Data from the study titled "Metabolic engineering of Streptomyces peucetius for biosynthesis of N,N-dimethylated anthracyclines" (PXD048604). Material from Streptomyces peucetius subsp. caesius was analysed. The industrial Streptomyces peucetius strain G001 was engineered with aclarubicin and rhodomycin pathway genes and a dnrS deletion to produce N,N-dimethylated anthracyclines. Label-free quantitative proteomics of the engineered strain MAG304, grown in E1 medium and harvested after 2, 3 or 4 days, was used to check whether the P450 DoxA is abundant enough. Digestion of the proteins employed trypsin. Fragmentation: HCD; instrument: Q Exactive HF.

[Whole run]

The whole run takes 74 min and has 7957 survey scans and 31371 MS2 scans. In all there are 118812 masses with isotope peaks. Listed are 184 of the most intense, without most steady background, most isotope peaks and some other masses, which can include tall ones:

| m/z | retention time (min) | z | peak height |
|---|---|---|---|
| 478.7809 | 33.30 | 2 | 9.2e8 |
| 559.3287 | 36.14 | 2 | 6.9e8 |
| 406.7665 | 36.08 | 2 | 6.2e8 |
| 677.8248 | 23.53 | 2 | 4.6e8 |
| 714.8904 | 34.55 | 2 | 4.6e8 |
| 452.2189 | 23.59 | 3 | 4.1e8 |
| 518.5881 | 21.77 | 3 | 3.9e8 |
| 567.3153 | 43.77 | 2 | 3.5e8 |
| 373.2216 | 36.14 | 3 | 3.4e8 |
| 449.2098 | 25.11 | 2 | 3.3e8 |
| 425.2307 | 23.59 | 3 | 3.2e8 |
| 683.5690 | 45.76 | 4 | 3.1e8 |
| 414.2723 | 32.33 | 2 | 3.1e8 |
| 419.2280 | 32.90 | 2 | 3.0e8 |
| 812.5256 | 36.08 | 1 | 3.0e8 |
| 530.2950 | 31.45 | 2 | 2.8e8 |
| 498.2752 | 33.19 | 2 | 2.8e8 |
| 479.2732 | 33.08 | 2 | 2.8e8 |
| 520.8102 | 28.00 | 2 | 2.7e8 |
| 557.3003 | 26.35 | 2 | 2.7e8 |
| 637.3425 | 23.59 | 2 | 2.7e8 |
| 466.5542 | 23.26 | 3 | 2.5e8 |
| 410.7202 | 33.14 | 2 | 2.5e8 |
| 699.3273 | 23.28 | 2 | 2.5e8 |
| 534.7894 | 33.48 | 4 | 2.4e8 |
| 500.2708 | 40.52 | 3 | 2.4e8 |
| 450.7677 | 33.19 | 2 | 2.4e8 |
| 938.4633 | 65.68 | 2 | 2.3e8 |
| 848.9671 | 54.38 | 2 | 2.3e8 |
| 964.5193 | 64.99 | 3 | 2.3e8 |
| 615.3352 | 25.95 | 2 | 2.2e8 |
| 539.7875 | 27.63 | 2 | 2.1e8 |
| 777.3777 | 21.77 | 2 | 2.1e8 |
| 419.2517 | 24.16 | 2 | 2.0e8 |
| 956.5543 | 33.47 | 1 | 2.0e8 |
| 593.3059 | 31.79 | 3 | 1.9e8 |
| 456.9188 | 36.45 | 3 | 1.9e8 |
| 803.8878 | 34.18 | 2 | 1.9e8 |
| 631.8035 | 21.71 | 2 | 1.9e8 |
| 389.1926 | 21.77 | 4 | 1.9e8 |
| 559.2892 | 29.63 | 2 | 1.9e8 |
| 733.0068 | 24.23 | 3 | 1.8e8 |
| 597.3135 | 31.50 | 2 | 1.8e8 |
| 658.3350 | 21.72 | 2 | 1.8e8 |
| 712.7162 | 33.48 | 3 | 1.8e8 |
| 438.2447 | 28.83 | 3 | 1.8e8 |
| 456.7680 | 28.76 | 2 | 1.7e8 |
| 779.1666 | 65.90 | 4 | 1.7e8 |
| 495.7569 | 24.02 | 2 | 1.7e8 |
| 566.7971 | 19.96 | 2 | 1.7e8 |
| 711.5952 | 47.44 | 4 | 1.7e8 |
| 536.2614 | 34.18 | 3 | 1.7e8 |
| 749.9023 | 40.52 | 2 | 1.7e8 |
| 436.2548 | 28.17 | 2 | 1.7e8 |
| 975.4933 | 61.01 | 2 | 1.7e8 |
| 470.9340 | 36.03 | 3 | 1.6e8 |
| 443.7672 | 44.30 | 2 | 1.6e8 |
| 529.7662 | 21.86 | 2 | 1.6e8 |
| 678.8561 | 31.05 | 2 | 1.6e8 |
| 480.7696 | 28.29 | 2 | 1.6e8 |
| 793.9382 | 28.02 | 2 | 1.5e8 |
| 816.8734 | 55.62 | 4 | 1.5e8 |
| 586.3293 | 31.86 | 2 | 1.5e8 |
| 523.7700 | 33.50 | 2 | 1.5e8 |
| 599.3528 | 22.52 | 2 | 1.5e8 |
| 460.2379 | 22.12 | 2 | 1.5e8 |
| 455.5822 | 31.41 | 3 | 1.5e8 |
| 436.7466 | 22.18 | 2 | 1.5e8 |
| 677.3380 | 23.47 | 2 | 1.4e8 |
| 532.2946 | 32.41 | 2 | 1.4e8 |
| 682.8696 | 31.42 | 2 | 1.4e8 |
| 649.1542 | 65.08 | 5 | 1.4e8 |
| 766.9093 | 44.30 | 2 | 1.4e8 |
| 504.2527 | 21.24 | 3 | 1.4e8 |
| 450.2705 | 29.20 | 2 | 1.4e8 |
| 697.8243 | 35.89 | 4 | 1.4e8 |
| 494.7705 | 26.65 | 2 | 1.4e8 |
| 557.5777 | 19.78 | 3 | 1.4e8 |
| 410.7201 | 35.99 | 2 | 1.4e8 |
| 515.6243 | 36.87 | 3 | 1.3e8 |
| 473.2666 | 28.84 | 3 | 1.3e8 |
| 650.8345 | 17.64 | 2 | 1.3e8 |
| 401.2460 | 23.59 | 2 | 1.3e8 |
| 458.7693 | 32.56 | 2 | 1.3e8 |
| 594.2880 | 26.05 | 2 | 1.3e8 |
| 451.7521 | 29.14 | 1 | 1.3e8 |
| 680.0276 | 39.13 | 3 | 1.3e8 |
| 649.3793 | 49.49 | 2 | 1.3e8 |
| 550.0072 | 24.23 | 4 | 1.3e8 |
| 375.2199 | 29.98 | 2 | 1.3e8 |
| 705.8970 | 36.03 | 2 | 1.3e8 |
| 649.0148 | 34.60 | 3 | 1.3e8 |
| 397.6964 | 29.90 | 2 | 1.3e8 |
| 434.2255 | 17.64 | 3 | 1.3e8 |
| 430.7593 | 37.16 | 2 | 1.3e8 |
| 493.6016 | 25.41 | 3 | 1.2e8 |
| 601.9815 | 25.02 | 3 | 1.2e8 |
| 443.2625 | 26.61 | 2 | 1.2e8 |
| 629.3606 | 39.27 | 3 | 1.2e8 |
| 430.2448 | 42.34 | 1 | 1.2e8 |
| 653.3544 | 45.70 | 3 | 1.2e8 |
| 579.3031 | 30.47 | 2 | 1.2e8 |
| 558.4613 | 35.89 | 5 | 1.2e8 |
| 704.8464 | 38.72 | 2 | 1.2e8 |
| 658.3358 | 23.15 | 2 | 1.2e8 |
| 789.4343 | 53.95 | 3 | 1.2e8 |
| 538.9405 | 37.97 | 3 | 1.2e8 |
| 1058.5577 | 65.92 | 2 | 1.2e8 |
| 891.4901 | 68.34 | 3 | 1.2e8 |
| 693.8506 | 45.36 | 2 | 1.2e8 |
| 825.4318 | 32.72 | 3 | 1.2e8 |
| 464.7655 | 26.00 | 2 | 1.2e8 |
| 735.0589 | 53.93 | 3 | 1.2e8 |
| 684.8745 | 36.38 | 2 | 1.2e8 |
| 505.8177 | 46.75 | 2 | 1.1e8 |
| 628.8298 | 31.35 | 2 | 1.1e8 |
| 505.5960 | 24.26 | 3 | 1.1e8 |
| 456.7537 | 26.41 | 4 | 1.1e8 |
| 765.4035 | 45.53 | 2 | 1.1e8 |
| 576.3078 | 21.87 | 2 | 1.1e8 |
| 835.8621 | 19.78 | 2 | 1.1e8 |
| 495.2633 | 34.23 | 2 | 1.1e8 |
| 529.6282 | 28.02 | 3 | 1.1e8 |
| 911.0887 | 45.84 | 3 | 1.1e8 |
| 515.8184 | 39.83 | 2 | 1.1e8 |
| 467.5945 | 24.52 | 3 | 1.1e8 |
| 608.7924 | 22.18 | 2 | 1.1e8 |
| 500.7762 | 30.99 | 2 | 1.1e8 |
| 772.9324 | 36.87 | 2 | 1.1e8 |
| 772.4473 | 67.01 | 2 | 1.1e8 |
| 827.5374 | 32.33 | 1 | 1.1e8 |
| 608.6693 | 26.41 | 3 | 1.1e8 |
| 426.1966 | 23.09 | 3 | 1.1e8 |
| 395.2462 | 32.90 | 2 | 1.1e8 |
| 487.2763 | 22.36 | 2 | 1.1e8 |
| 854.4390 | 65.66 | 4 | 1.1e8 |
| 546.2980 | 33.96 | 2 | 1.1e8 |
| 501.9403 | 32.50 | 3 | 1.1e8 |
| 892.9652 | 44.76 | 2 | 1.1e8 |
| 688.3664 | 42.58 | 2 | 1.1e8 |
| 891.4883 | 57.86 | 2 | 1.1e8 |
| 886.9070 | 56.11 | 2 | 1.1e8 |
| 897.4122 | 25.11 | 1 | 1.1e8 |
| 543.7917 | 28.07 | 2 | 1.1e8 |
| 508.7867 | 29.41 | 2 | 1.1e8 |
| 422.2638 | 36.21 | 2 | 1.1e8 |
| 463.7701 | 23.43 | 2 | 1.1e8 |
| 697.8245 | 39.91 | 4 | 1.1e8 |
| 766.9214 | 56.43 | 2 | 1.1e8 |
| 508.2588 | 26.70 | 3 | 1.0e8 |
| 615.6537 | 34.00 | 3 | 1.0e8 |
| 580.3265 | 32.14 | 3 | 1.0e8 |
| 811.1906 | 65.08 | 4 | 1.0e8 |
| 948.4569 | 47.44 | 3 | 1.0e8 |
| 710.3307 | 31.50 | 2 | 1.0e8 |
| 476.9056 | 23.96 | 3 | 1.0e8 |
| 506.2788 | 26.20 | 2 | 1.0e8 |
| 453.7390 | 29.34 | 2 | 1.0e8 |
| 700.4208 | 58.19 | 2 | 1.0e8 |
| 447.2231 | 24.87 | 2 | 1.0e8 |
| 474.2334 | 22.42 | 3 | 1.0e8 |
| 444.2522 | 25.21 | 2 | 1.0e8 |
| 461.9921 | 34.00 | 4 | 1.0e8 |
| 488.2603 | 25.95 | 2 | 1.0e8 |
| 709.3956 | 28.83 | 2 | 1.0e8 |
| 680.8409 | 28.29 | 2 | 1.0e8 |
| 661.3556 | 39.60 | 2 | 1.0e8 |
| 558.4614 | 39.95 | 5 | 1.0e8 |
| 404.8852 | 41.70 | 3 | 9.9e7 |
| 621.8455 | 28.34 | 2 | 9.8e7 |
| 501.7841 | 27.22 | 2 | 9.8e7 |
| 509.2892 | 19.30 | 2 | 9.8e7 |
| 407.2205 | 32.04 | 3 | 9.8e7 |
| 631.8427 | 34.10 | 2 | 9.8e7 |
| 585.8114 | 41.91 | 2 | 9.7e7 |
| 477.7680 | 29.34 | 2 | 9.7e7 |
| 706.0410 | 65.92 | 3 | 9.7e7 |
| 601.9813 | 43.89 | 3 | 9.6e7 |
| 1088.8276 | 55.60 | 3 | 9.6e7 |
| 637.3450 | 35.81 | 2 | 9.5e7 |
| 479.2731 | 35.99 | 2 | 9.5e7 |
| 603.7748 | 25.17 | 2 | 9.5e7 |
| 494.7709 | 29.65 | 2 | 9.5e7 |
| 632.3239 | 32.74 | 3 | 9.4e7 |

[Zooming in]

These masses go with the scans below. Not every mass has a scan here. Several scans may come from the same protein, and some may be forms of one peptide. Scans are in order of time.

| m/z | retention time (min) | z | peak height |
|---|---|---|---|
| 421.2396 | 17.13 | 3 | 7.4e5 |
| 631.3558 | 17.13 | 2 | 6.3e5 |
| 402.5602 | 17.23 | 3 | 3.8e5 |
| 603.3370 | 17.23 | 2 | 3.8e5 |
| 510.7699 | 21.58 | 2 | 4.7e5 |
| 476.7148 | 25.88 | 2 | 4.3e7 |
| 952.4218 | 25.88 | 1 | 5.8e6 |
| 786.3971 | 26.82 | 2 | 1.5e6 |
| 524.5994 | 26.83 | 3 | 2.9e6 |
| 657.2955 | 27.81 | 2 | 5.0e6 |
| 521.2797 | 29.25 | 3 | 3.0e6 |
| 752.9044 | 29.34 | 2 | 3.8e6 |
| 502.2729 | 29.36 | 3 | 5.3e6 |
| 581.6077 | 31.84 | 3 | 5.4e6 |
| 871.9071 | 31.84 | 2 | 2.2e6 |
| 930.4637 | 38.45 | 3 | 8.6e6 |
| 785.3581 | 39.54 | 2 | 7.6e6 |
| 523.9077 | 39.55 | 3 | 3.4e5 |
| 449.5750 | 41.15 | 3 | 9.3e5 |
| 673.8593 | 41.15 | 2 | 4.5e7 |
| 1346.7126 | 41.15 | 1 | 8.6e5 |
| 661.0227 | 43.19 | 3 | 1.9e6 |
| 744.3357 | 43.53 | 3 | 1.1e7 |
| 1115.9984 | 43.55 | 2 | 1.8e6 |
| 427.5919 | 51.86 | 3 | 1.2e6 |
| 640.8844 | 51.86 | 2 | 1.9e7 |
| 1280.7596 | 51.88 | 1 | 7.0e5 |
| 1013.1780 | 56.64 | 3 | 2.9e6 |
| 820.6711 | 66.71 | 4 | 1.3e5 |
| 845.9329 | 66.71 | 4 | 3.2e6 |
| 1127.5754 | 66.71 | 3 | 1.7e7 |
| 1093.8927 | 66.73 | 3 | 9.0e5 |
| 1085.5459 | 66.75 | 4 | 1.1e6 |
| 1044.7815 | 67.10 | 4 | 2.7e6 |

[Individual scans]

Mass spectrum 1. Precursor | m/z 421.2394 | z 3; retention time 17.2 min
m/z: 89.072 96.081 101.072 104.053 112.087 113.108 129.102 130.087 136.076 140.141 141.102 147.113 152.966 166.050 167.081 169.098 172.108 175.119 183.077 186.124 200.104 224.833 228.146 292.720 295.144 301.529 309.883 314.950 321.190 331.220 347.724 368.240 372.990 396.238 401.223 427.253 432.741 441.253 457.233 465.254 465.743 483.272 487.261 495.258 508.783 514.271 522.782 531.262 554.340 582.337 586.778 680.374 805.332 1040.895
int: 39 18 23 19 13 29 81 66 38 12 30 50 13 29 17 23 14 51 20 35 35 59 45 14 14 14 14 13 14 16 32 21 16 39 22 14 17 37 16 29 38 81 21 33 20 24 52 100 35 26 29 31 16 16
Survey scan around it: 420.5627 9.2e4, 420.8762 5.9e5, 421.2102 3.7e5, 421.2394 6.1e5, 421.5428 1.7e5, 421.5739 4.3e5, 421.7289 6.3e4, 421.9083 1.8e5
Match: RAPASVK(cam)NYAK
Match confidence: 0.90
Next best: n/a
Protein: Isocitrate dehydrogenase [NADP] (OGH68_02870, A0ABY6I0M4)
Matched peaks:
112.087  imm R-17
129.102  y1-18
130.087  y1-17
136.076  imm Y
147.113  y1
228.146  b2
368.240  a4
396.238  b4
432.741  b8-17^2
441.253  b8^2
465.254  b5-18
483.272  b5
495.258  y4
508.783  y9-18^2
514.271  b9-17^2
522.782  b9^2
554.340  a6
582.337  b6
680.374  y5

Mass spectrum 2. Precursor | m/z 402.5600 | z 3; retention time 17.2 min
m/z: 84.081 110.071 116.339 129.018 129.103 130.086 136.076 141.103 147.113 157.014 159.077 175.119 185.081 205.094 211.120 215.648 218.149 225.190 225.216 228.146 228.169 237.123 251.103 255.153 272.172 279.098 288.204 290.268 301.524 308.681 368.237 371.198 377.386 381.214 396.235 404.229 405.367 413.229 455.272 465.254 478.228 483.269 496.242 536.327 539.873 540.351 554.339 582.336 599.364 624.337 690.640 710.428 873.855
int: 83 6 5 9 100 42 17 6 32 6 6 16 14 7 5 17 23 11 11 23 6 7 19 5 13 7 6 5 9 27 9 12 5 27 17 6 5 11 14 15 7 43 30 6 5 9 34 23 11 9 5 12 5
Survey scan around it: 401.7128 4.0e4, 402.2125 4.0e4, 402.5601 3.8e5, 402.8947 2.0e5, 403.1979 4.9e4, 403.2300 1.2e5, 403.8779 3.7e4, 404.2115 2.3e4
Compared with scan 1, the neutral mass is about 56.04 Da lighter. The peaks in common include scan 1's b2, b4, b5, b6 and y1. Shifted by that mass, divided by the ion's charge: scan 1's b8^2 to 413.229, y5 to 624.337.
Match: RAPASVKN(deam)YAK
Match confidence: 0.99
Next best: n/a
Protein: Isocitrate dehydrogenase [NADP] (OGH68_02870, A0ABY6I0M4)
Matched peaks:
84.081  imm K-17
129.103  y1-18
130.086  y1-17
136.076  imm Y
147.113  y1
211.120  b2-17
218.149  y2
228.146  b2
381.214  y3
396.235  b4
404.229  b8-18^2
413.229  b8^2
455.272  a5
465.254  b5-18
478.228  y4-18
483.269  b5
496.242  y4
554.339  a6
582.336  b6
624.337  y5
710.428  b7

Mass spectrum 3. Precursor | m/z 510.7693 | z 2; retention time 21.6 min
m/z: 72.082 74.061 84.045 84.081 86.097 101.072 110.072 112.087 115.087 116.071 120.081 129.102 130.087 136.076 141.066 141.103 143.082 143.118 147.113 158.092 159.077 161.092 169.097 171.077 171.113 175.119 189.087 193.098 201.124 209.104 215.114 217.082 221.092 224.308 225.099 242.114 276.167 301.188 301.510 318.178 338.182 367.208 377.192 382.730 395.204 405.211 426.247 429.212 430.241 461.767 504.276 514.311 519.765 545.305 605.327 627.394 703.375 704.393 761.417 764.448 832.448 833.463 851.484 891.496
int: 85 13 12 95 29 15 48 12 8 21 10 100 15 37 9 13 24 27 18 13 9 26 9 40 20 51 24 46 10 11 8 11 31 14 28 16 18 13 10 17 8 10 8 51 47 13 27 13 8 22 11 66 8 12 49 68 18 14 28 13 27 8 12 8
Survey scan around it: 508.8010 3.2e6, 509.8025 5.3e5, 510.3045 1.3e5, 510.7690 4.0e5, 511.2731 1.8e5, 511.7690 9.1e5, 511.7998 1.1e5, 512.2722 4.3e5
Match: STAGVTVETR
Match confidence: 0.99
Next best: n/a
Protein: Isocitrate dehydrogenase [NADP] (OGH68_02870, A0ABY6I0M4)
Matched peaks:
72.082  imm V
74.061  imm T
84.045  imm E-18
112.087  imm R-17
158.092  y1-17
161.092  a2
171.077  b2-18
175.119  y1
189.087  b2
242.114  b3-18
276.167  y2
405.211  y3
504.276  y4
605.327  y5
704.393  y6
761.417  y7
832.448  y8

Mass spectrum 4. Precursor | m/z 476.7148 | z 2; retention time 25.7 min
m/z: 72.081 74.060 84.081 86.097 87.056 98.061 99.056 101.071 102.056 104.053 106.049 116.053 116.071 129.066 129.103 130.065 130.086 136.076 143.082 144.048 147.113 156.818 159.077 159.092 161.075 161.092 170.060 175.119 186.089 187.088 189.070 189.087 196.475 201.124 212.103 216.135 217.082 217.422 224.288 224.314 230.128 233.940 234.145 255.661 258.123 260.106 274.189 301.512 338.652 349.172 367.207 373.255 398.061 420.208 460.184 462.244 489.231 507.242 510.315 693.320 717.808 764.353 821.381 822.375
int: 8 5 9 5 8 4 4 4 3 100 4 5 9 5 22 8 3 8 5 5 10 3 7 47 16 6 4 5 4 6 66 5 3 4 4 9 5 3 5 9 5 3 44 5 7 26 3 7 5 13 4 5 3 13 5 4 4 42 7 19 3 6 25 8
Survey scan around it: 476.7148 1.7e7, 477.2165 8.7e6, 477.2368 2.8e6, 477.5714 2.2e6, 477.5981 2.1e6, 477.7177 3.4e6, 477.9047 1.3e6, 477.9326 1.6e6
Match: MGAWSADSK
Match confidence: 0.99
Next best: n/a
Protein: Isocitrate dehydrogenase [NADP] (OGH68_02870, A0ABY6I0M4)
Matched peaks:
84.081  imm K-17
101.071  int GA-28
104.053  imm M
129.066  int GA
129.103  y1-18
130.086  y1-17
147.113  y1
159.077  int SA
159.092  imm W
161.075  a2
189.070  b2
216.135  y2-18
230.128  int AW-28
234.145  y2
258.123  int AW
260.106  b3
338.652  y6-17^2
349.172  y3
420.208  y4
460.184  int WSAD
489.231  y5-18
507.242  y5
693.320  y6
764.353  y7
821.381  y8

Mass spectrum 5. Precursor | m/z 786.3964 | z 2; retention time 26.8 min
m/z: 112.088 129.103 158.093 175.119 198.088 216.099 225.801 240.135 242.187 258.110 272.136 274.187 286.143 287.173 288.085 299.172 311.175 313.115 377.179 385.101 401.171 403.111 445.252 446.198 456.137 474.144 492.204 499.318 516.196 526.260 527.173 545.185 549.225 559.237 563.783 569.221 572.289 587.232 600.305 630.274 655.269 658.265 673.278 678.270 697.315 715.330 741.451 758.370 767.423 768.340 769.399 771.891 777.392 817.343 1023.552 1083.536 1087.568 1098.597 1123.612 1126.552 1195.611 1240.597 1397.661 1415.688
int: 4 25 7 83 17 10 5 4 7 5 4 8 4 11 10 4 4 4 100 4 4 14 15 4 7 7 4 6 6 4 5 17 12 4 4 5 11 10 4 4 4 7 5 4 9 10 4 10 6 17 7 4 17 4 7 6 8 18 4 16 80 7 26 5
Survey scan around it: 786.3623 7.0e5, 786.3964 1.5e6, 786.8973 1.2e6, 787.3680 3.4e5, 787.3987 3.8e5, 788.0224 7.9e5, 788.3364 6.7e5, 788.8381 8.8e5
Match: GSAVNPVLREGN(deam)SDR
Match confidence: 0.99
Next best: n/a
Protein: Isocitrate dehydrogenase [NADP] (OGH68_02870, A0ABY6I0M4)
Matched peaks:
112.088  imm R-17
158.093  y1-17
175.119  y1
198.088  b3-18
216.099  b3
272.136  y2-18
377.179  y3
492.204  y4
526.260  b6
549.225  y5
563.783  y10-17^2
572.289  y10^2
678.270  y6
777.392  p-18^2
817.343  y7-17
1023.552  b10
1126.552  y10-17
1195.611  b12
1240.597  y11-17
1397.661  b14

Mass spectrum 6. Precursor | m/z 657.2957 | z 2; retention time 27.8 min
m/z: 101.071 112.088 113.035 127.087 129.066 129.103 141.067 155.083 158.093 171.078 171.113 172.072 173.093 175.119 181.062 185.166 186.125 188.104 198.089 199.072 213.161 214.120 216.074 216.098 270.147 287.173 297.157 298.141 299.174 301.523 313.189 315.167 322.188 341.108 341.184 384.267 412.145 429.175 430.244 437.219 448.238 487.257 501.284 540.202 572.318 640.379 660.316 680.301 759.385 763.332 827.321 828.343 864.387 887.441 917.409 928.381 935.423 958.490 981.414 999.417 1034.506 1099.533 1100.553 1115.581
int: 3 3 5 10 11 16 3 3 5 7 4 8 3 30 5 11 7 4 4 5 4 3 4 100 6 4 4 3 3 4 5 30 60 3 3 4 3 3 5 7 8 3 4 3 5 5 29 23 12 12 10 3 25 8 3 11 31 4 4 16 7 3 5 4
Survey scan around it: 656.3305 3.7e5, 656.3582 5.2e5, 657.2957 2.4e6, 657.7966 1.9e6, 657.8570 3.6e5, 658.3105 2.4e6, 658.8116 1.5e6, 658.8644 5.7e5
Match: TNVATM(ox)GADDFR
Match confidence: 0.99
Next best: n/a
Protein: Isocitrate dehydrogenase [NADP] (OGH68_02870, A0ABY6I0M4)
Matched peaks:
101.071  int GA-28
112.088  imm R-17
129.066  int GA
155.083  int AT-18
158.093  y1-17
171.113  int VA
173.093  int AT
175.119  y1
186.125  int NV-28
188.104  a2
198.089  b2-18
199.072  b2-17
214.120  int NV
216.098  b2
287.173  a3
297.157  b3-18
298.141  b3-17
315.167  b3
322.188  y2
437.219  y3
487.257  b5
680.301  y6
864.387  y8-64
928.381  y8
935.423  y9-64
981.414  y9-18
999.417  y9

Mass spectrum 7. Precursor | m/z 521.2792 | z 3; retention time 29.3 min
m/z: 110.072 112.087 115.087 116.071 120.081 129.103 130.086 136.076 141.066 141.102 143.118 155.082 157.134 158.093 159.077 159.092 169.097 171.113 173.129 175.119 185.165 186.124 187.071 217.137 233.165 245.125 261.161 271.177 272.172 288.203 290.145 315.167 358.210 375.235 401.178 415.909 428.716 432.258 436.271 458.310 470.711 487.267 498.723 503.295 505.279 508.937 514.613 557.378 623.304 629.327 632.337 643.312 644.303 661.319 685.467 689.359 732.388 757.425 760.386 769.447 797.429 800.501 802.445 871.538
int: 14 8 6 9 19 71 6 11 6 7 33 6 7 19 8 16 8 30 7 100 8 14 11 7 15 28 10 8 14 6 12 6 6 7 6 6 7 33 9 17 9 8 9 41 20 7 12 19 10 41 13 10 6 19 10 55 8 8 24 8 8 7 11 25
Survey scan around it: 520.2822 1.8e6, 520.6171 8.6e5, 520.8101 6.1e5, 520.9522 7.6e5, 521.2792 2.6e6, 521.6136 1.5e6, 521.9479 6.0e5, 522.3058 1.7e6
Match: (cam)-STEKSAVIGEAGSLR
Match confidence: 0.70
Next best: anything else - 0.30
Protein: Isocitrate dehydrogenase [NADP] (OGH68_02870, A0ABY6I0M4), if the peptide is right
Matched peaks:
112.087  imm R-17
158.093  y1-17
175.119  y1
271.177  y2-17
288.203  y2
358.210  y3-17
375.235  y3
432.258  y4
503.295  y5
632.337  y6
643.312  b6-18
661.319  b6
689.359  y7
732.388  a7
760.386  b7
802.445  y8

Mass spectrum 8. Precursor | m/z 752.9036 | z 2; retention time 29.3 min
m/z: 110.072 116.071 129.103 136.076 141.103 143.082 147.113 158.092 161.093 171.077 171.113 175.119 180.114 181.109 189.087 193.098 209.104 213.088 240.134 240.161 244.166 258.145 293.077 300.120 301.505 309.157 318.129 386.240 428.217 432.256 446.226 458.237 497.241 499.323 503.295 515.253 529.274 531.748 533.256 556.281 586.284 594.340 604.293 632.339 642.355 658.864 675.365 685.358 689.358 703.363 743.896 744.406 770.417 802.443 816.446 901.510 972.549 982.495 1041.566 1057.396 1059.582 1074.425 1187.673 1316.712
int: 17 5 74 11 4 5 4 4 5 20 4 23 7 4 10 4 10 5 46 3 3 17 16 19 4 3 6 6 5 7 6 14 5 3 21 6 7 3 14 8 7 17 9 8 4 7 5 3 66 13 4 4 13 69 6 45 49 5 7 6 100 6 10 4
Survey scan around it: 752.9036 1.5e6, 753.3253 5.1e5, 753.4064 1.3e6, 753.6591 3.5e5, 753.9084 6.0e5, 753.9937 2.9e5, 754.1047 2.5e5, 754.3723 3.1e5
Match: STEKSAVIGEAGSLR
Match confidence: 0.99
Next best: n/a
Protein: Isocitrate dehydrogenase [NADP] (OGH68_02870, A0ABY6I0M4)
Matched peaks:
158.092  y1-17
161.093  a2
171.077  b2-18
171.113  int AV
175.119  y1
189.087  b2
240.134  int EK-18
258.145  int EK
300.120  b3-18
318.129  b3
386.240  int KSAV
428.217  b4-18
432.256  y4
446.226  b4
503.295  y5
533.256  b5
586.284  b6-18
594.340  y12^2
604.293  b6
632.339  y6
658.864  y13^2
675.365  a7
685.358  b7-18
689.358  y7
703.363  b7
743.896  p-18^2
802.443  y8
816.446  b8
901.510  y9
972.549  y10
1041.566  y11-18
1059.582  y11
1187.673  y12
1316.712  y13

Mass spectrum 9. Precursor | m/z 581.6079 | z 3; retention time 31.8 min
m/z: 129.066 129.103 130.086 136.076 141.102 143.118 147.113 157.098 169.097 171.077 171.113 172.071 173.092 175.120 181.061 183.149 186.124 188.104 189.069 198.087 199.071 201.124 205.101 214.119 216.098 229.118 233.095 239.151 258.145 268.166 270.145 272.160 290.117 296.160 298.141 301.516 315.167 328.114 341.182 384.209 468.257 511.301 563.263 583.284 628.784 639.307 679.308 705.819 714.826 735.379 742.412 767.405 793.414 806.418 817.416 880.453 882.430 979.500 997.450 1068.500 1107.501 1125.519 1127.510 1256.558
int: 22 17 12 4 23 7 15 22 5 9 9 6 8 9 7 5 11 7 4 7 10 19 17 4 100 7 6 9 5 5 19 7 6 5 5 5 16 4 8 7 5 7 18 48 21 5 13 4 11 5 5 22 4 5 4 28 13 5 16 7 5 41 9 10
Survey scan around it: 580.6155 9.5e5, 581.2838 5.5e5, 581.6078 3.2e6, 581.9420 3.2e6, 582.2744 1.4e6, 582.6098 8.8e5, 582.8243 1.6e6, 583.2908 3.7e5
Match: TNVATMGADDFRSTEK
Match confidence: 0.99
Next best: n/a
Protein: Isocitrate dehydrogenase [NADP] (OGH68_02870, A0ABY6I0M4)
Matched peaks:
129.066  int GA
129.103  y1-18
130.086  y1-17
143.118  int VA-28
147.113  y1
171.113  int VA
173.092  int AT
186.124  int NV-28
188.104  a2
189.069  int MG
198.087  b2-18
199.071  b2-17
205.101  int TM-28
214.119  int NV
216.098  b2
233.095  int TM
258.145  y2-18
272.160  int VAT
290.117  int TMG
298.141  b3-17
315.167  b3
384.209  y6^2
563.263  y10^2
628.784  y11^2
679.308  y12^2
705.819  y13-18^2
714.826  y13^2
767.405  y6
882.430  y7
1068.500  y9
1107.501  y10-18
1125.519  y10
1256.558  y11

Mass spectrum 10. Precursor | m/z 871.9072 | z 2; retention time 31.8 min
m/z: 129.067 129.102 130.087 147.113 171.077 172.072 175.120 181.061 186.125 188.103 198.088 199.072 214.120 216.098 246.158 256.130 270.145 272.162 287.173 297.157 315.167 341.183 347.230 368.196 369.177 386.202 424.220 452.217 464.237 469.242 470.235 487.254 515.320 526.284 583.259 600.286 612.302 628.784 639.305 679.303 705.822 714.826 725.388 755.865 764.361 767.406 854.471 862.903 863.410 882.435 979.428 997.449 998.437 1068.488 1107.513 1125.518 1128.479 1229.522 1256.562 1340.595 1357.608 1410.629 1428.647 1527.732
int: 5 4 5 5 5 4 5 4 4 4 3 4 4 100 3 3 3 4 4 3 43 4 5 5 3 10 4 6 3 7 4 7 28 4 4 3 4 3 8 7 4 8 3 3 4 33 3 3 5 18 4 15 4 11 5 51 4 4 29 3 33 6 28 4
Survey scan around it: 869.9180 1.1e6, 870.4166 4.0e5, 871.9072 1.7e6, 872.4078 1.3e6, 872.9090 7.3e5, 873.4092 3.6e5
The same neutral mass as scan 9, at another charge and at about the same time. Shared peaks include that scan's y6, y7, y9, y10, y11, y11^2, y12^2 and y13^2.
Match: TNVATMGADDFRSTEK
Match confidence: 0.99
Next best: n/a
Protein: Isocitrate dehydrogenase [NADP] (OGH68_02870, A0ABY6I0M4)
Matched peaks:
129.067  int GA
129.102  y1-18
130.087  y1-17
147.113  y1
186.125  int NV-28
188.103  a2
198.088  b2-18
199.072  b2-17
214.120  int NV
216.098  b2
272.162  int VAT
287.173  a3
297.157  b3-18
315.167  b3
368.196  b4-18
369.177  b4-17
386.202  b4
464.237  y4
469.242  b5-18
487.254  b5
600.286  b6-18
628.784  y11^2
679.303  y12^2
705.822  y13-18^2
714.826  y13^2
764.361  y14^2
767.406  y6
862.903  p-18^2
863.410  p-18^2+i
882.435  y7
1068.488  y9
1107.513  y10-18
1125.518  y10
1256.562  y11
1357.608  y12
1410.629  y13-18
1428.647  y13

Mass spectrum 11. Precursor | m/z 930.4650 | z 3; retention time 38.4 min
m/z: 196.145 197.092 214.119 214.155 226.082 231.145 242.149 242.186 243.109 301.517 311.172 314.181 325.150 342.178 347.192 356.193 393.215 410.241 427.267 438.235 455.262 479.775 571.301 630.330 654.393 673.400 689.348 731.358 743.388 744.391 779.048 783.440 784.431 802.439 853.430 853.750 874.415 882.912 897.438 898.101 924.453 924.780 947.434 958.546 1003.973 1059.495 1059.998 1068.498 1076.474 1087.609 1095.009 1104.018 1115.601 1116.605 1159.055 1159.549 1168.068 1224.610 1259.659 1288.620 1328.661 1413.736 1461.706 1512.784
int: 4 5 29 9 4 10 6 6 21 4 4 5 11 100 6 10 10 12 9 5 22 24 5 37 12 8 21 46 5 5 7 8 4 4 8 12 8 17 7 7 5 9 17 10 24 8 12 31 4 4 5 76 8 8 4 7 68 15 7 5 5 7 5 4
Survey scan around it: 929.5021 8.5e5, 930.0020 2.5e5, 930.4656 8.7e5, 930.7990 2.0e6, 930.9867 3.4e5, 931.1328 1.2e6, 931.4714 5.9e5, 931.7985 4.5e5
Match: not identified

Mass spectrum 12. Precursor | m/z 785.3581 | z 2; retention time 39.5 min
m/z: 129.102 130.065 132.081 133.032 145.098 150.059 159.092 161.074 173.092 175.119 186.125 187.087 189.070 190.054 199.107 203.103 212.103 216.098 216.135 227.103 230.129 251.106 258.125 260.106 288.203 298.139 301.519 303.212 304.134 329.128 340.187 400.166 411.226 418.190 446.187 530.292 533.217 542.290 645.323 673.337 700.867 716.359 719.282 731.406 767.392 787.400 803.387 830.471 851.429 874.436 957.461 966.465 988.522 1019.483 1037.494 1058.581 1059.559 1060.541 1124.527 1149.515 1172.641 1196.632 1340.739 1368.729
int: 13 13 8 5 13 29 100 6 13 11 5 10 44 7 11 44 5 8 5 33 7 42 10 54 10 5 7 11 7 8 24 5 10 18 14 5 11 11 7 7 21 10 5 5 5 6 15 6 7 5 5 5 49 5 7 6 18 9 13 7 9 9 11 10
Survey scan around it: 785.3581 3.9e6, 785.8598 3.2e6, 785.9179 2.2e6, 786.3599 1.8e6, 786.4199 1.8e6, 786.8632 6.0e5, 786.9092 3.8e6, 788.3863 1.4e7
Against scan 4, the neutral mass is about 617.29 Da heavier. Recurring here: scan 4's b2 and b3. Moved by the same mass: that scan's y2 to 851.429 (y8 here), y3 to 966.465 (y9 here), y4 to 1037.494 (y10 here), y5 to 1124.527 (y11 here).
Match: MGAWSADSKTNVATM
Match confidence: 0.99
Next best: n/a
Protein: Isocitrate dehydrogenase [NADP] (OGH68_02870, A0ABY6I0M4)
Matched peaks:
150.059  y1
159.092  imm W
161.074  a2
189.070  b2
251.106  y2
260.106  b3
304.134  y3-18
418.190  a4
446.187  b4
533.217  b5
719.282  b7
851.429  y8
966.465  y9
1019.483  y10-18
1037.494  y10
1124.527  y11

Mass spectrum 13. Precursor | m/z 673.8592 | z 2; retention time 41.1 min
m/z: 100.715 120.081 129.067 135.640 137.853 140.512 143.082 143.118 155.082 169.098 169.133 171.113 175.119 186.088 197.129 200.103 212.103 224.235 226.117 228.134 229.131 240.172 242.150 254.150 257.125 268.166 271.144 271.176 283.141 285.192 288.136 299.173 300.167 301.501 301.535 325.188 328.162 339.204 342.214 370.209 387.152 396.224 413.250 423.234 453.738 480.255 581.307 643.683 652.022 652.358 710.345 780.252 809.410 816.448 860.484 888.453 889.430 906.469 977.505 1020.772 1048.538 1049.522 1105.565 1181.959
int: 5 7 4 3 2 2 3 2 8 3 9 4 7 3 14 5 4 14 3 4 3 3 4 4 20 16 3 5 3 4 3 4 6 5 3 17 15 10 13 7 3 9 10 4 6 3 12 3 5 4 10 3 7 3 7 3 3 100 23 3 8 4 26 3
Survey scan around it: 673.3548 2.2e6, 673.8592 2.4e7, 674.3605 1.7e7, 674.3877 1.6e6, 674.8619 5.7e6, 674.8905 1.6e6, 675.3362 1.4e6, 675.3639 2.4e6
Match: AGIGAAPVETFASR
Match confidence: 0.99
Next best: n/a
Matched peaks:
120.081  imm F
129.067  b2
143.082  int AA
143.118  int GI-28
169.098  int AP
169.133  int PV-28
171.113  int GI
175.119  y1
197.129  int PV
200.103  int GAA
228.134  int GIG
242.150  b3
268.166  int APV
271.176  a4
299.173  b4
339.204  int AAPV
342.214  a5
370.209  b5
423.234  b6-18
453.738  y8^2
480.255  y4
581.307  y5
710.345  y6
809.410  y7
888.453  y8-18
906.469  y8
977.505  y9
1048.538  y10
1105.565  y11

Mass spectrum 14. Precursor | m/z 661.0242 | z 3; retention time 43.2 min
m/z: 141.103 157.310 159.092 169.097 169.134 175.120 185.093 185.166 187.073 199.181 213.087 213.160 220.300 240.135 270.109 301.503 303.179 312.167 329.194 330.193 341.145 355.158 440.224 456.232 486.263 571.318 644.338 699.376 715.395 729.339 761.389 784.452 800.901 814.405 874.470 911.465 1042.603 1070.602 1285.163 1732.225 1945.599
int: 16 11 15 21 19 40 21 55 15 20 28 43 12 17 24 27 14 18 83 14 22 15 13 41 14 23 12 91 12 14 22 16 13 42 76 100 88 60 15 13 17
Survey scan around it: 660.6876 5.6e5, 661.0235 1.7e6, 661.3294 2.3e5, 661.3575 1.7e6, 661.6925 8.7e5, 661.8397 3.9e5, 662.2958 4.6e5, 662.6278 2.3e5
Match: LLADRYAAPVPDGALEPGR
Match confidence: 0.90
Next best: n/a
Matched peaks:
141.103  int AP-28
169.097  int AP
175.120  y1
185.093  int PD-28
199.181  a2
213.087  int PD
240.135  int AAP
270.109  int PDG
312.167  y3-17
329.194  y3
341.145  int PDGA
440.224  y4-18
456.232  y9^2
486.263  b9^2
571.318  y5
699.376  y7
814.405  y8
874.470  b8
911.465  y9
1042.603  a10
1070.602  b10

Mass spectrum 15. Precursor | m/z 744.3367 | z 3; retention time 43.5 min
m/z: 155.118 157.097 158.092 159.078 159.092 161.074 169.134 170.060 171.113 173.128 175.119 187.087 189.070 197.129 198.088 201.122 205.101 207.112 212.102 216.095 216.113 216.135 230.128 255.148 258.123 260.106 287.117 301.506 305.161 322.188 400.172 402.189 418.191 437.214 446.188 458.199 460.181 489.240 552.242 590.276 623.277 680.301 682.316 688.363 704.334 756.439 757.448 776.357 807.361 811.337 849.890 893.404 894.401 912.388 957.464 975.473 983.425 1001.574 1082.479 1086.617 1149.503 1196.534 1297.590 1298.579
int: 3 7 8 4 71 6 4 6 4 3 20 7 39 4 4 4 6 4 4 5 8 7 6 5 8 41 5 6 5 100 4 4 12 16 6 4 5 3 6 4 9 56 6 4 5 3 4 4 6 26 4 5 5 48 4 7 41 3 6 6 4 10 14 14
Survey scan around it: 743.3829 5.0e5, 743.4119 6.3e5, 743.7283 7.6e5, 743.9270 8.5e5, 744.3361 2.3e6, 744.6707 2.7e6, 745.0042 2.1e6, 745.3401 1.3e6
Against scan 12, the neutral mass is about 661.29 Da heavier. The peaks in common include scan 12's b2, b3 and b4. Moved by the same mass: that scan's y1 to 811.337 (y7 here), y2 to 912.388 (y8 here).
Match: MGAWSADSKTNVATMGADDFR
Match confidence: 0.99
Next best: n/a
Protein: Isocitrate dehydrogenase [NADP] (OGH68_02870, A0ABY6I0M4)
Matched peaks:
158.092  y1-17
159.078  int SA
159.092  imm W
161.074  a2
171.113  int VA
175.119  y1
189.070  b2
216.135  int SK
230.128  int AW-28
258.123  int AW
260.106  b3
305.161  y2-17
322.188  y2
418.191  a4
437.214  y3
446.188  b4
460.181  int WSAD
552.242  y4
623.277  y5
680.301  y6
704.334  y13-18^2
776.357  b15^2
811.337  y7
849.890  y16^2
893.404  y17^2
912.388  y8
983.425  y9
1082.479  y10
1149.503  b11
1196.534  y11
1297.590  y12

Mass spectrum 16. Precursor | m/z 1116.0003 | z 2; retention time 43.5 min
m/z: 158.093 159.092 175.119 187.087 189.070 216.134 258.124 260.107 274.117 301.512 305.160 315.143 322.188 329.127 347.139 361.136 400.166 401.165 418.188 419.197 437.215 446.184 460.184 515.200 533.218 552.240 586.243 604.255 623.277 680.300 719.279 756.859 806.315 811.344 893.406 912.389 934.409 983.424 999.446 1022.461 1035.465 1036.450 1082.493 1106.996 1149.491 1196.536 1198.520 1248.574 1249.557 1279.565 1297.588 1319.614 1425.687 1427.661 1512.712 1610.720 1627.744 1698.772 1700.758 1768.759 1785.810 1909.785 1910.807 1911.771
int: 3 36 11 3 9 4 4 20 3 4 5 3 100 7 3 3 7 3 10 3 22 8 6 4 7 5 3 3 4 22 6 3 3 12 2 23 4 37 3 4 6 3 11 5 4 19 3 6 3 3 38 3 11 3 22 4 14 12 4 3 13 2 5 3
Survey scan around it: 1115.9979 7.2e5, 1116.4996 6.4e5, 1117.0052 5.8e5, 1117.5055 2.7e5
Same neutral mass as scan 15, at another charge and at about the same time. Shared peaks include that scan's y6, y7, y8, y9, y10, y11, y12 and y17^2.
Match: MGAWSADSKTNVATMGADDFR
Match confidence: 0.99
Next best: n/a
Protein: Isocitrate dehydrogenase [NADP] (OGH68_02870, A0ABY6I0M4)
Matched peaks:
158.093  y1-17
159.092  imm W
175.119  y1
189.070  b2
216.134  int SK
258.124  int AW
260.107  b3
274.117  int WS
305.160  y2-17
315.143  int GAW
322.188  y2
361.136  int SADS
418.188  a4
437.215  y3
446.184  b4
460.184  int WSAD
533.218  b5
552.240  y4
586.243  b6-18
604.255  b6
623.277  y5
680.300  y6
719.279  b7
756.859  y14^2
806.315  b8
811.344  y7
893.406  y17^2
912.389  y8
934.409  b9
983.424  y9
1035.465  b10
1082.493  y10
1106.996  p-18^2
1149.491  b11
1196.536  y11
1248.574  b12
1279.565  y12-18
1297.588  y12
1319.614  b13
1425.687  y13
1512.712  y14
1610.720  y15-17
1627.744  y15
1698.772  y16
1785.810  y17

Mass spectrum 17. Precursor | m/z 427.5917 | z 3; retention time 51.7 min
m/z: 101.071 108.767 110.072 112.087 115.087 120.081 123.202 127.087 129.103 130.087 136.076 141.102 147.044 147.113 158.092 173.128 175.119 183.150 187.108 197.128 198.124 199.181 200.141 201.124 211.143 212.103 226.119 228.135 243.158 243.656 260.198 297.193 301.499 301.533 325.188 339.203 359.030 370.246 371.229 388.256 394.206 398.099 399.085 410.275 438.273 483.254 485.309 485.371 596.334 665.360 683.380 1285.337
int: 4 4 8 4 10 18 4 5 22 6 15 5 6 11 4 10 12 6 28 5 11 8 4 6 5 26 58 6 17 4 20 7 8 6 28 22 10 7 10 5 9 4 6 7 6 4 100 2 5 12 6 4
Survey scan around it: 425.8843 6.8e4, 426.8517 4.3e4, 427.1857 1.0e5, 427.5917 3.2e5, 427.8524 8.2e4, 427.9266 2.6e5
Match: LPNISASIPQLK
Match confidence: 0.99
Next best: n/a
Protein: Isocitrate dehydrogenase [NADP] (OGH68_02870, A0ABY6I0M4)
Matched peaks:
101.071  imm Q
129.103  y1-18
130.087  y1-17
147.113  y1
183.150  a2
211.143  b2
243.158  y4^2
260.198  y2
297.193  a3
325.188  b3
339.203  int IPQ
370.246  y3-18
371.229  y3-17
388.256  y3
410.275  a4
438.273  b4
483.254  int PNISA
485.309  y4
596.334  b6
665.360  b7-18
683.380  b7

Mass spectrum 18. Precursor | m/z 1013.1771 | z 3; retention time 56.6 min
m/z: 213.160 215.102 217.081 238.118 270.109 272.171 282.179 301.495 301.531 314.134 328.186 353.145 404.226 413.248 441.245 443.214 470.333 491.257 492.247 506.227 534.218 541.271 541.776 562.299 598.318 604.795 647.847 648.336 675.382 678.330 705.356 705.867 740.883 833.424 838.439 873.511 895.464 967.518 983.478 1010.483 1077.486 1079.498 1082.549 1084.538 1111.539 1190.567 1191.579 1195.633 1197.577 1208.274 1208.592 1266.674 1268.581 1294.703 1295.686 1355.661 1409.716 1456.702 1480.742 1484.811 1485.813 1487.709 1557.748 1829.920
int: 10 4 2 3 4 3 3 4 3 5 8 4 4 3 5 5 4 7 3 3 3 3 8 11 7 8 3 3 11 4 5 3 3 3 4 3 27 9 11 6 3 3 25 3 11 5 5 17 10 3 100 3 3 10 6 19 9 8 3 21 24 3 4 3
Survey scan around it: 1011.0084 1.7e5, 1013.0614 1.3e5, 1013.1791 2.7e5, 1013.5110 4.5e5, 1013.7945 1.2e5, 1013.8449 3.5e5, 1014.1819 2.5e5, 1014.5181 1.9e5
Match: LVDDPARTDVLVDATTFPTDGYIASSAAR
Match confidence: 0.99
Next best: n/a
Matched peaks:
213.160  b2
215.102  int VD
217.081  int TD
314.134  int PTD
328.186  b3
404.226  y4
443.214  b4
491.257  y5
492.247  b9^2
534.218  int PTDGY
541.271  int PARTD
541.776  b10^2
562.299  y6
598.318  b11^2
604.795  y12^2
647.847  b12^2
675.382  y7
678.330  y13^2
705.356  b13^2
740.883  b14^2
833.424  b16-17^2
838.439  y8
895.464  y9
983.478  b9
1010.483  y10
1082.549  b10
1111.539  y11
1190.567  y12-18
1191.579  y12-17
1195.633  b11
1208.592  y12
1294.703  b12
1355.661  y13
1409.716  b13
1456.702  y14
1480.742  b14
1557.748  y15
1829.920  b17

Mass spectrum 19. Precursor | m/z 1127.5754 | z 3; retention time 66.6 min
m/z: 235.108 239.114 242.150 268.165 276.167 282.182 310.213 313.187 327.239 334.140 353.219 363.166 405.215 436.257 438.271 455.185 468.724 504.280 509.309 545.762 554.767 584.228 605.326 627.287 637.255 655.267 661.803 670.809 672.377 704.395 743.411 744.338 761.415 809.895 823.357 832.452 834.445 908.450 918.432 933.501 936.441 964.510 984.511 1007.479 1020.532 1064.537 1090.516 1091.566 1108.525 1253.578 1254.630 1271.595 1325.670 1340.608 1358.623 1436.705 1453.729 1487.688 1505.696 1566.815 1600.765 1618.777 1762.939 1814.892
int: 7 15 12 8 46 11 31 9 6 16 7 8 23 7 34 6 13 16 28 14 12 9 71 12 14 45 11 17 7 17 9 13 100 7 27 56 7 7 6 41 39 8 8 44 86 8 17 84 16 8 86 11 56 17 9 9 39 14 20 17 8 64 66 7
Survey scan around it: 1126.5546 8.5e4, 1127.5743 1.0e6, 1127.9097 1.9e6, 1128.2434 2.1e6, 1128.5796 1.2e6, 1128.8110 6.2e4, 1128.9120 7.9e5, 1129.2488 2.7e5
Relative to scan 3, this peptide measures about 2360.18 Da heavier. Shared peaks include scan 3's y2, y4, y5, y6, y7 and y8.
Match: THTDEAPALATYSFLPVIQAYASTAGVTVETR
Match confidence: 0.99
Next best: n/a
Protein: Isocitrate dehydrogenase [NADP] (OGH68_02870, A0ABY6I0M4)
Matched peaks:
235.108  int SF
239.114  b2
242.150  int IQ
276.167  y2
282.182  int PAL
310.213  int LPV
313.187  int IQA
353.219  int APAL
363.166  int QAY
438.271  int PVIQ
455.185  b4
468.724  b9^2
504.280  y4
509.309  int PVIQA
545.762  b11-18^2
554.767  b11^2
584.228  b5
605.326  y5
637.255  b6-18
655.267  b6
670.809  b13-18^2
704.395  y6
743.411  y7-18
744.338  b14-18^2
761.415  y7
809.895  b15^2
823.357  b8
832.452  y8
908.450  a9
918.432  b9-18
933.501  y9
936.441  b9
1007.479  b10
1020.532  y10
1090.516  b11-18
1091.566  y11
1108.525  b11
1253.578  b12-18
1254.630  y12
1271.595  b12
1325.670  y13
1340.608  b13-18
1358.623  b13
1436.705  y14-17
1453.729  y14
1487.688  b14-18
1505.696  b14
1566.815  y15
1600.765  b15-18
1618.777  b15
1762.939  y17
1814.892  b17

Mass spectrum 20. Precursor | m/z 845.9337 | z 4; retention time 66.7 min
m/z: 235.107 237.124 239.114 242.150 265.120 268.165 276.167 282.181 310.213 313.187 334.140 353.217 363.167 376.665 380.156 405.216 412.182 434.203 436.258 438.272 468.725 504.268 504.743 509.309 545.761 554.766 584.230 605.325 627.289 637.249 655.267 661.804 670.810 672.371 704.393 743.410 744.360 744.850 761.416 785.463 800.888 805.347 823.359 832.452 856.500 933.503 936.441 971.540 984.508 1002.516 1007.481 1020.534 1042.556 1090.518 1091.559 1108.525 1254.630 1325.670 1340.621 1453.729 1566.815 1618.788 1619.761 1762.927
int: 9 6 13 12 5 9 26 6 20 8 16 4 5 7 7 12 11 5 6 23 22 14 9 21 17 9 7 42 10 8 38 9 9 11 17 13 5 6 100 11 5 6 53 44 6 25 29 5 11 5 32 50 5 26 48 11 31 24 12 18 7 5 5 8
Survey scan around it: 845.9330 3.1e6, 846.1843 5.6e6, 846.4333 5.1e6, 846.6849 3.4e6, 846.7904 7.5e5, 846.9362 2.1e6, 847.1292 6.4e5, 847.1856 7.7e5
The same neutral mass as scan 19, at another charge and at about the same time. Recurring here: scan 19's y9, y10, y11, y12, y13, y14, y15 and y17.
Match: THTDEAPALATYSFLPVIQAYASTAGVTVETR
Match confidence: 0.99
Next best: n/a
Protein: Isocitrate dehydrogenase [NADP] (OGH68_02870, A0ABY6I0M4)
Matched peaks:
235.107  int SF
237.124  int TY-28
239.114  b2
242.150  int IQ
265.120  int TY
276.167  y2
282.181  int PAL
310.213  int LPV
313.187  int IQA
353.217  int APAL
363.167  int QAY
376.665  b7^2
412.182  b8^2
434.203  int QAYA
438.272  int PVIQ
468.725  b9^2
509.309  int PVIQA
545.761  b11-18^2
554.766  b11^2
584.230  b5
605.325  y5
627.289  b12-18^2
655.267  b6
670.810  b13-18^2
672.371  int PVIQAY
704.393  y6
743.410  y7-18
761.416  y7
800.888  b15-18^2
805.347  b8-18
823.359  b8
832.452  y8
933.503  y9
936.441  b9
1002.516  y10-18
1007.481  b10
1020.534  y10
1090.518  b11-18
1091.559  y11
1108.525  b11
1254.630  y12
1325.670  y13
1340.621  b13-18
1453.729  y14
1566.815  y15
1618.788  b15
1762.927  y17

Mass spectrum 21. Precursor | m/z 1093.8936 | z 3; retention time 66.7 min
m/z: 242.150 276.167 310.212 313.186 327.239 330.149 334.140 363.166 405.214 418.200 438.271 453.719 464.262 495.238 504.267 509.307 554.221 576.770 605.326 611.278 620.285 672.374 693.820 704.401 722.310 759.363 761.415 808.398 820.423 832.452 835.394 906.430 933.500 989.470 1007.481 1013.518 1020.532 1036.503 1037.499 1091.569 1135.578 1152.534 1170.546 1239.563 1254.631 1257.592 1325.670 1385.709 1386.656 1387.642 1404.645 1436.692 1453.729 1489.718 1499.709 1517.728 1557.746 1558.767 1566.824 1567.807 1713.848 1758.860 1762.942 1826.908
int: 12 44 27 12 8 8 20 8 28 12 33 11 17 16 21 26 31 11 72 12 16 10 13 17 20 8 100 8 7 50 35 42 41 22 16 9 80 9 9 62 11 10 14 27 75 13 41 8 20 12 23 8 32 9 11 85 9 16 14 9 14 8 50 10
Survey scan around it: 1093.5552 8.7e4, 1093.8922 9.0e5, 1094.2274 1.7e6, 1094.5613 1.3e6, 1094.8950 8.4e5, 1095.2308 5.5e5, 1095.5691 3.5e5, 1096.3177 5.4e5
Relative to scan 19, this peptide measures about 101.05 Da lighter. The two peak together, so the shorter may have broken off the longer in the ion source. Shared peaks include that scan's y9, y10, y11, y12, y13, y14, y15 and y17. Shifted by that mass, divided by the ion's charge: that scan's b6 to 554.221 (b5 here), b8 to 722.310 (b7 here), b9 to 835.394 (b8 here), b9^2 to 418.200 (b8^2 here), b10 to 906.430 (b9 here).
Match: HTDEAPALATYSFLPVIQAYASTAGVTVETR
Match confidence: 0.99
Next best: n/a
Protein: Isocitrate dehydrogenase [NADP] (OGH68_02870, A0ABY6I0M4)
Matched peaks:
242.150  int IQ
276.167  y2
310.212  int LPV
313.186  int IQA
363.166  int QAY
405.214  y3
418.200  b8^2
438.271  int PVIQ
453.719  b9^2
495.238  b10-18^2
509.307  int PVIQA
554.221  b5
576.770  b11-18^2
605.326  y5
620.285  b12-18^2
672.374  int PVIQAY
693.820  b13-18^2
704.401  y6
722.310  b7
759.363  b14^2
761.415  y7
832.452  y8
835.394  b8
906.430  b9
933.500  y9
989.470  b10-18
1007.481  b10
1013.518  b19^2
1020.532  y10
1091.569  y11
1152.534  b11-18
1170.546  b11
1239.563  b12-18
1254.631  y12
1325.670  y13
1404.645  b13
1436.692  y14-17
1453.729  y14
1499.709  b14-18
1517.728  b14
1566.824  y15
1713.848  b16
1762.942  y17

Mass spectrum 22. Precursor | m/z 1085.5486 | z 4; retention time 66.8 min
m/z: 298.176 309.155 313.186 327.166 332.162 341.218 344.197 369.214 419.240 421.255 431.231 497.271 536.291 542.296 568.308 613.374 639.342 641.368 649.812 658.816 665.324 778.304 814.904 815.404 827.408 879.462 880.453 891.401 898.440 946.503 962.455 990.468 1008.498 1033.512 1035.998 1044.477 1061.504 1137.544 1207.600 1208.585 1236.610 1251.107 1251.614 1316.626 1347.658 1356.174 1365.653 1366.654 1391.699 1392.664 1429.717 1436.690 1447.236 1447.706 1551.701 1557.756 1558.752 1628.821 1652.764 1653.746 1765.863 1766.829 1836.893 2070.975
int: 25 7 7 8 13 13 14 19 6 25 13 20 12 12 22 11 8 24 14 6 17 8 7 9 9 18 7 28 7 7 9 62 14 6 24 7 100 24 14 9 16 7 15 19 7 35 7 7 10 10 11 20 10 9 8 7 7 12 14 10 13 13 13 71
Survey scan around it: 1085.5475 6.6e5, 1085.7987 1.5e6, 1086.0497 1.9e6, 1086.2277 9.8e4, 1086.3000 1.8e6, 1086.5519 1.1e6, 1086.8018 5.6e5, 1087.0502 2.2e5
Match: YAYHQDLVAPSAIQAPISPFVPHALTDAEVEETIEDFVR
Match confidence: 0.99
Next best: n/a
Matched peaks:
298.176  int PIS
313.186  int AIQ
327.166  int APSA
332.162  int SPF
344.197  int PFV
369.214  int PSAI
419.240  int PHAL
421.255  y3
431.231  y7-18^2
497.271  int PSAIQ
536.291  y4
542.296  int PISPF
568.308  int PSAIQA
641.368  int PISPFV
649.812  b12-18^2
658.816  b12^2
665.324  y5
778.304  b6
814.904  b15^2
815.404  b15^2+i
879.462  y7
891.401  b7
990.468  b8
1008.498  y8
1033.512  a9
1035.998  y18^2
1044.477  b9-17
1061.504  b9
1137.544  y9
1207.600  y21^2
1236.610  y10
1251.107  y22^2
1251.614  y22^2+i
1316.626  b12
1347.658  y11-18
1356.174  y24^2
1365.653  y11
1366.654  y11+i
1391.699  y25^2
1429.717  b13
1436.690  y12
1447.236  y26-17^2
1551.701  y13
1557.756  b14
1558.752  b14+i
1628.821  b15
1652.764  y14
1765.863  y15
1836.893  y16
2070.975  y18

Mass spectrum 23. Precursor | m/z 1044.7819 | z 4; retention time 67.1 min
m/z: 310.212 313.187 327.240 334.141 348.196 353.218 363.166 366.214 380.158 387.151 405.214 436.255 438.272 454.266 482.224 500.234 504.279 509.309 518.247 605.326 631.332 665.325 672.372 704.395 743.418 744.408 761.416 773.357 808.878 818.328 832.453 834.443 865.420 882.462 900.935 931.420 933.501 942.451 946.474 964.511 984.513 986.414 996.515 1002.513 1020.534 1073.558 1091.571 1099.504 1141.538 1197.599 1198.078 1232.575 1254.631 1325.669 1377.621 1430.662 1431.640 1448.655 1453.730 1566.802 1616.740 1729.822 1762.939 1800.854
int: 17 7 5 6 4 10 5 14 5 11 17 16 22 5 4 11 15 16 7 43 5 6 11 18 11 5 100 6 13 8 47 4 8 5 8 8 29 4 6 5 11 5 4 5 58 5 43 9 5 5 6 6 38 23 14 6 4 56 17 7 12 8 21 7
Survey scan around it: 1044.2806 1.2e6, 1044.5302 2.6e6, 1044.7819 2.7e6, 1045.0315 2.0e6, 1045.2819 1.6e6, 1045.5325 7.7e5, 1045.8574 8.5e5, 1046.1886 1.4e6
Match: TDSTIIYTHTDEAPALATYSFLPVIQAYASTAGVTVETR at M+2
Match confidence: 0.99
Next best: n/a
Protein: Isocitrate dehydrogenase [NADP] (OGH68_02870, A0ABY6I0M4)
Matched peaks:
310.212  int LPV
313.187  int IQA
353.218  int APAL
363.166  int QAY
387.151  b4-18
405.214  y3
438.272  int PVIQ
454.266  int PALAT
500.234  b5-18
504.279  y4
509.309  int PVIQA
518.247  b5
605.326  y5
631.332  b6
672.372  int PVIQAY
704.395  y6
761.416  y7
773.357  b14^2
808.878  b15^2
832.453  y8
865.420  b16^2
900.935  b17^2
933.501  y9
942.451  b18-18^2
1002.513  y10-18
1020.534  y10
1073.558  y11-18
1091.571  y11
1254.631  y12
1325.669  y13
1377.621  b12
1448.655  b13
1453.730  y14
1566.802  y15
1616.740  b15
1729.822  b16
1762.939  y17
1800.854  b17

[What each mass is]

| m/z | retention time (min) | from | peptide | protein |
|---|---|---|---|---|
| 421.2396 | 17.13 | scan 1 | RAPASVK(cam)NYAK | Isocitrate dehydrogenase [NADP] (A0ABY6I0M4) |
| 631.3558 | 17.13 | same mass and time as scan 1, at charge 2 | RAPASVK(cam)NYAK | Isocitrate dehydrogenase [NADP] (A0ABY6I0M4) |
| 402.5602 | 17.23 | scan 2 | RAPASVKN(deam)YAK | Isocitrate dehydrogenase [NADP] (A0ABY6I0M4) |
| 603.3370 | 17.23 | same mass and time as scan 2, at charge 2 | RAPASVKN(deam)YAK | Isocitrate dehydrogenase [NADP] (A0ABY6I0M4) |
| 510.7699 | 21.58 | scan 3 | STAGVTVETR | Isocitrate dehydrogenase [NADP] (A0ABY6I0M4) |
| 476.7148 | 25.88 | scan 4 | MGAWSADSK | Isocitrate dehydrogenase [NADP] (A0ABY6I0M4) |
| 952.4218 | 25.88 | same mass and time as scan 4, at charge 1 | MGAWSADSK | Isocitrate dehydrogenase [NADP] (A0ABY6I0M4) |
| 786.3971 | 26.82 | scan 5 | GSAVNPVLREGN(deam)SDR | Isocitrate dehydrogenase [NADP] (A0ABY6I0M4) |
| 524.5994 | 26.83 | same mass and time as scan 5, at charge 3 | GSAVNPVLREGN(deam)SDR | Isocitrate dehydrogenase [NADP] (A0ABY6I0M4) |
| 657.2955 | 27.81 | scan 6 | TNVATM(ox)GADDFR | Isocitrate dehydrogenase [NADP] (A0ABY6I0M4) |
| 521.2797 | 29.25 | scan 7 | (cam)-STEKSAVIGEAGSLR (uncertain) | Isocitrate dehydrogenase [NADP] (A0ABY6I0M4), if the peptide is right |
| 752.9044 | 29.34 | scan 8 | STEKSAVIGEAGSLR | Isocitrate dehydrogenase [NADP] (A0ABY6I0M4) |
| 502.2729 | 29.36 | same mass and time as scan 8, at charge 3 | STEKSAVIGEAGSLR | Isocitrate dehydrogenase [NADP] (A0ABY6I0M4) |
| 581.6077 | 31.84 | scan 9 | TNVATMGADDFRSTEK | Isocitrate dehydrogenase [NADP] (A0ABY6I0M4) |
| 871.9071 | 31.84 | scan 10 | TNVATMGADDFRSTEK | Isocitrate dehydrogenase [NADP] (A0ABY6I0M4) |
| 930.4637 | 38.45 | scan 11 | no label | - |
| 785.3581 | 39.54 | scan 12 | MGAWSADSKTNVATM | Isocitrate dehydrogenase [NADP] (A0ABY6I0M4) |
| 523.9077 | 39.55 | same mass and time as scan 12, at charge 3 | MGAWSADSKTNVATM | Isocitrate dehydrogenase [NADP] (A0ABY6I0M4) |
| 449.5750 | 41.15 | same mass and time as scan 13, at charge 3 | AGIGAAPVETFASR | - |
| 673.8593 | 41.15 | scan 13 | AGIGAAPVETFASR | - |
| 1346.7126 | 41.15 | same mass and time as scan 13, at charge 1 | AGIGAAPVETFASR | - |
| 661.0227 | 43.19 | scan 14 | LLADRYAAPVPDGALEPGR | - |
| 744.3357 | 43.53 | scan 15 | MGAWSADSKTNVATMGADDFR | Isocitrate dehydrogenase [NADP] (A0ABY6I0M4) |
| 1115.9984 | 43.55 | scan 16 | MGAWSADSKTNVATMGADDFR | Isocitrate dehydrogenase [NADP] (A0ABY6I0M4) |
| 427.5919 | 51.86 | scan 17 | LPNISASIPQLK | Isocitrate dehydrogenase [NADP] (A0ABY6I0M4) |
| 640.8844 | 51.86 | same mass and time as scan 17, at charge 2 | LPNISASIPQLK | Isocitrate dehydrogenase [NADP] (A0ABY6I0M4) |
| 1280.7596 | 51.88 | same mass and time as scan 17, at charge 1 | LPNISASIPQLK | Isocitrate dehydrogenase [NADP] (A0ABY6I0M4) |
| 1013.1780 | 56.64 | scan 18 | LVDDPARTDVLVDATTFPTDGYIASSAAR | - |
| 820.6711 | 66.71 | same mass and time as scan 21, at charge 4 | HTDEAPALATYSFLPVIQAYASTAGVTVETR | Isocitrate dehydrogenase [NADP] (A0ABY6I0M4) |
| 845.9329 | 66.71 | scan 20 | THTDEAPALATYSFLPVIQAYASTAGVTVETR | Isocitrate dehydrogenase [NADP] (A0ABY6I0M4) |
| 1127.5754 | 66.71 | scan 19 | THTDEAPALATYSFLPVIQAYASTAGVTVETR | Isocitrate dehydrogenase [NADP] (A0ABY6I0M4) |
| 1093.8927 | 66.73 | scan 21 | HTDEAPALATYSFLPVIQAYASTAGVTVETR | Isocitrate dehydrogenase [NADP] (A0ABY6I0M4) |
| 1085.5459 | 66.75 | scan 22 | YAYHQDLVAPSAIQAPISPFVPHALTDAEVEETIEDFVR | - |
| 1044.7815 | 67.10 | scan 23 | TDSTIIYTHTDEAPALATYSFLPVIQAYASTAGVTVETR at M+2 | Isocitrate dehydrogenase [NADP] (A0ABY6I0M4) |

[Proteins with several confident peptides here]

- Scans 1, 2, 3, 4, 5, 6, 8, 9, 10, 12, 15, 16, 17, 19, 20, 21 and 23: 13 peptides of Isocitrate dehydrogenase [NADP] (OGH68_02870, A0ABY6I0M4). These scans cover residues 2-40, 83-94, 131-156 and 162-197 of its 739 residues. Scan 7 may belong here too.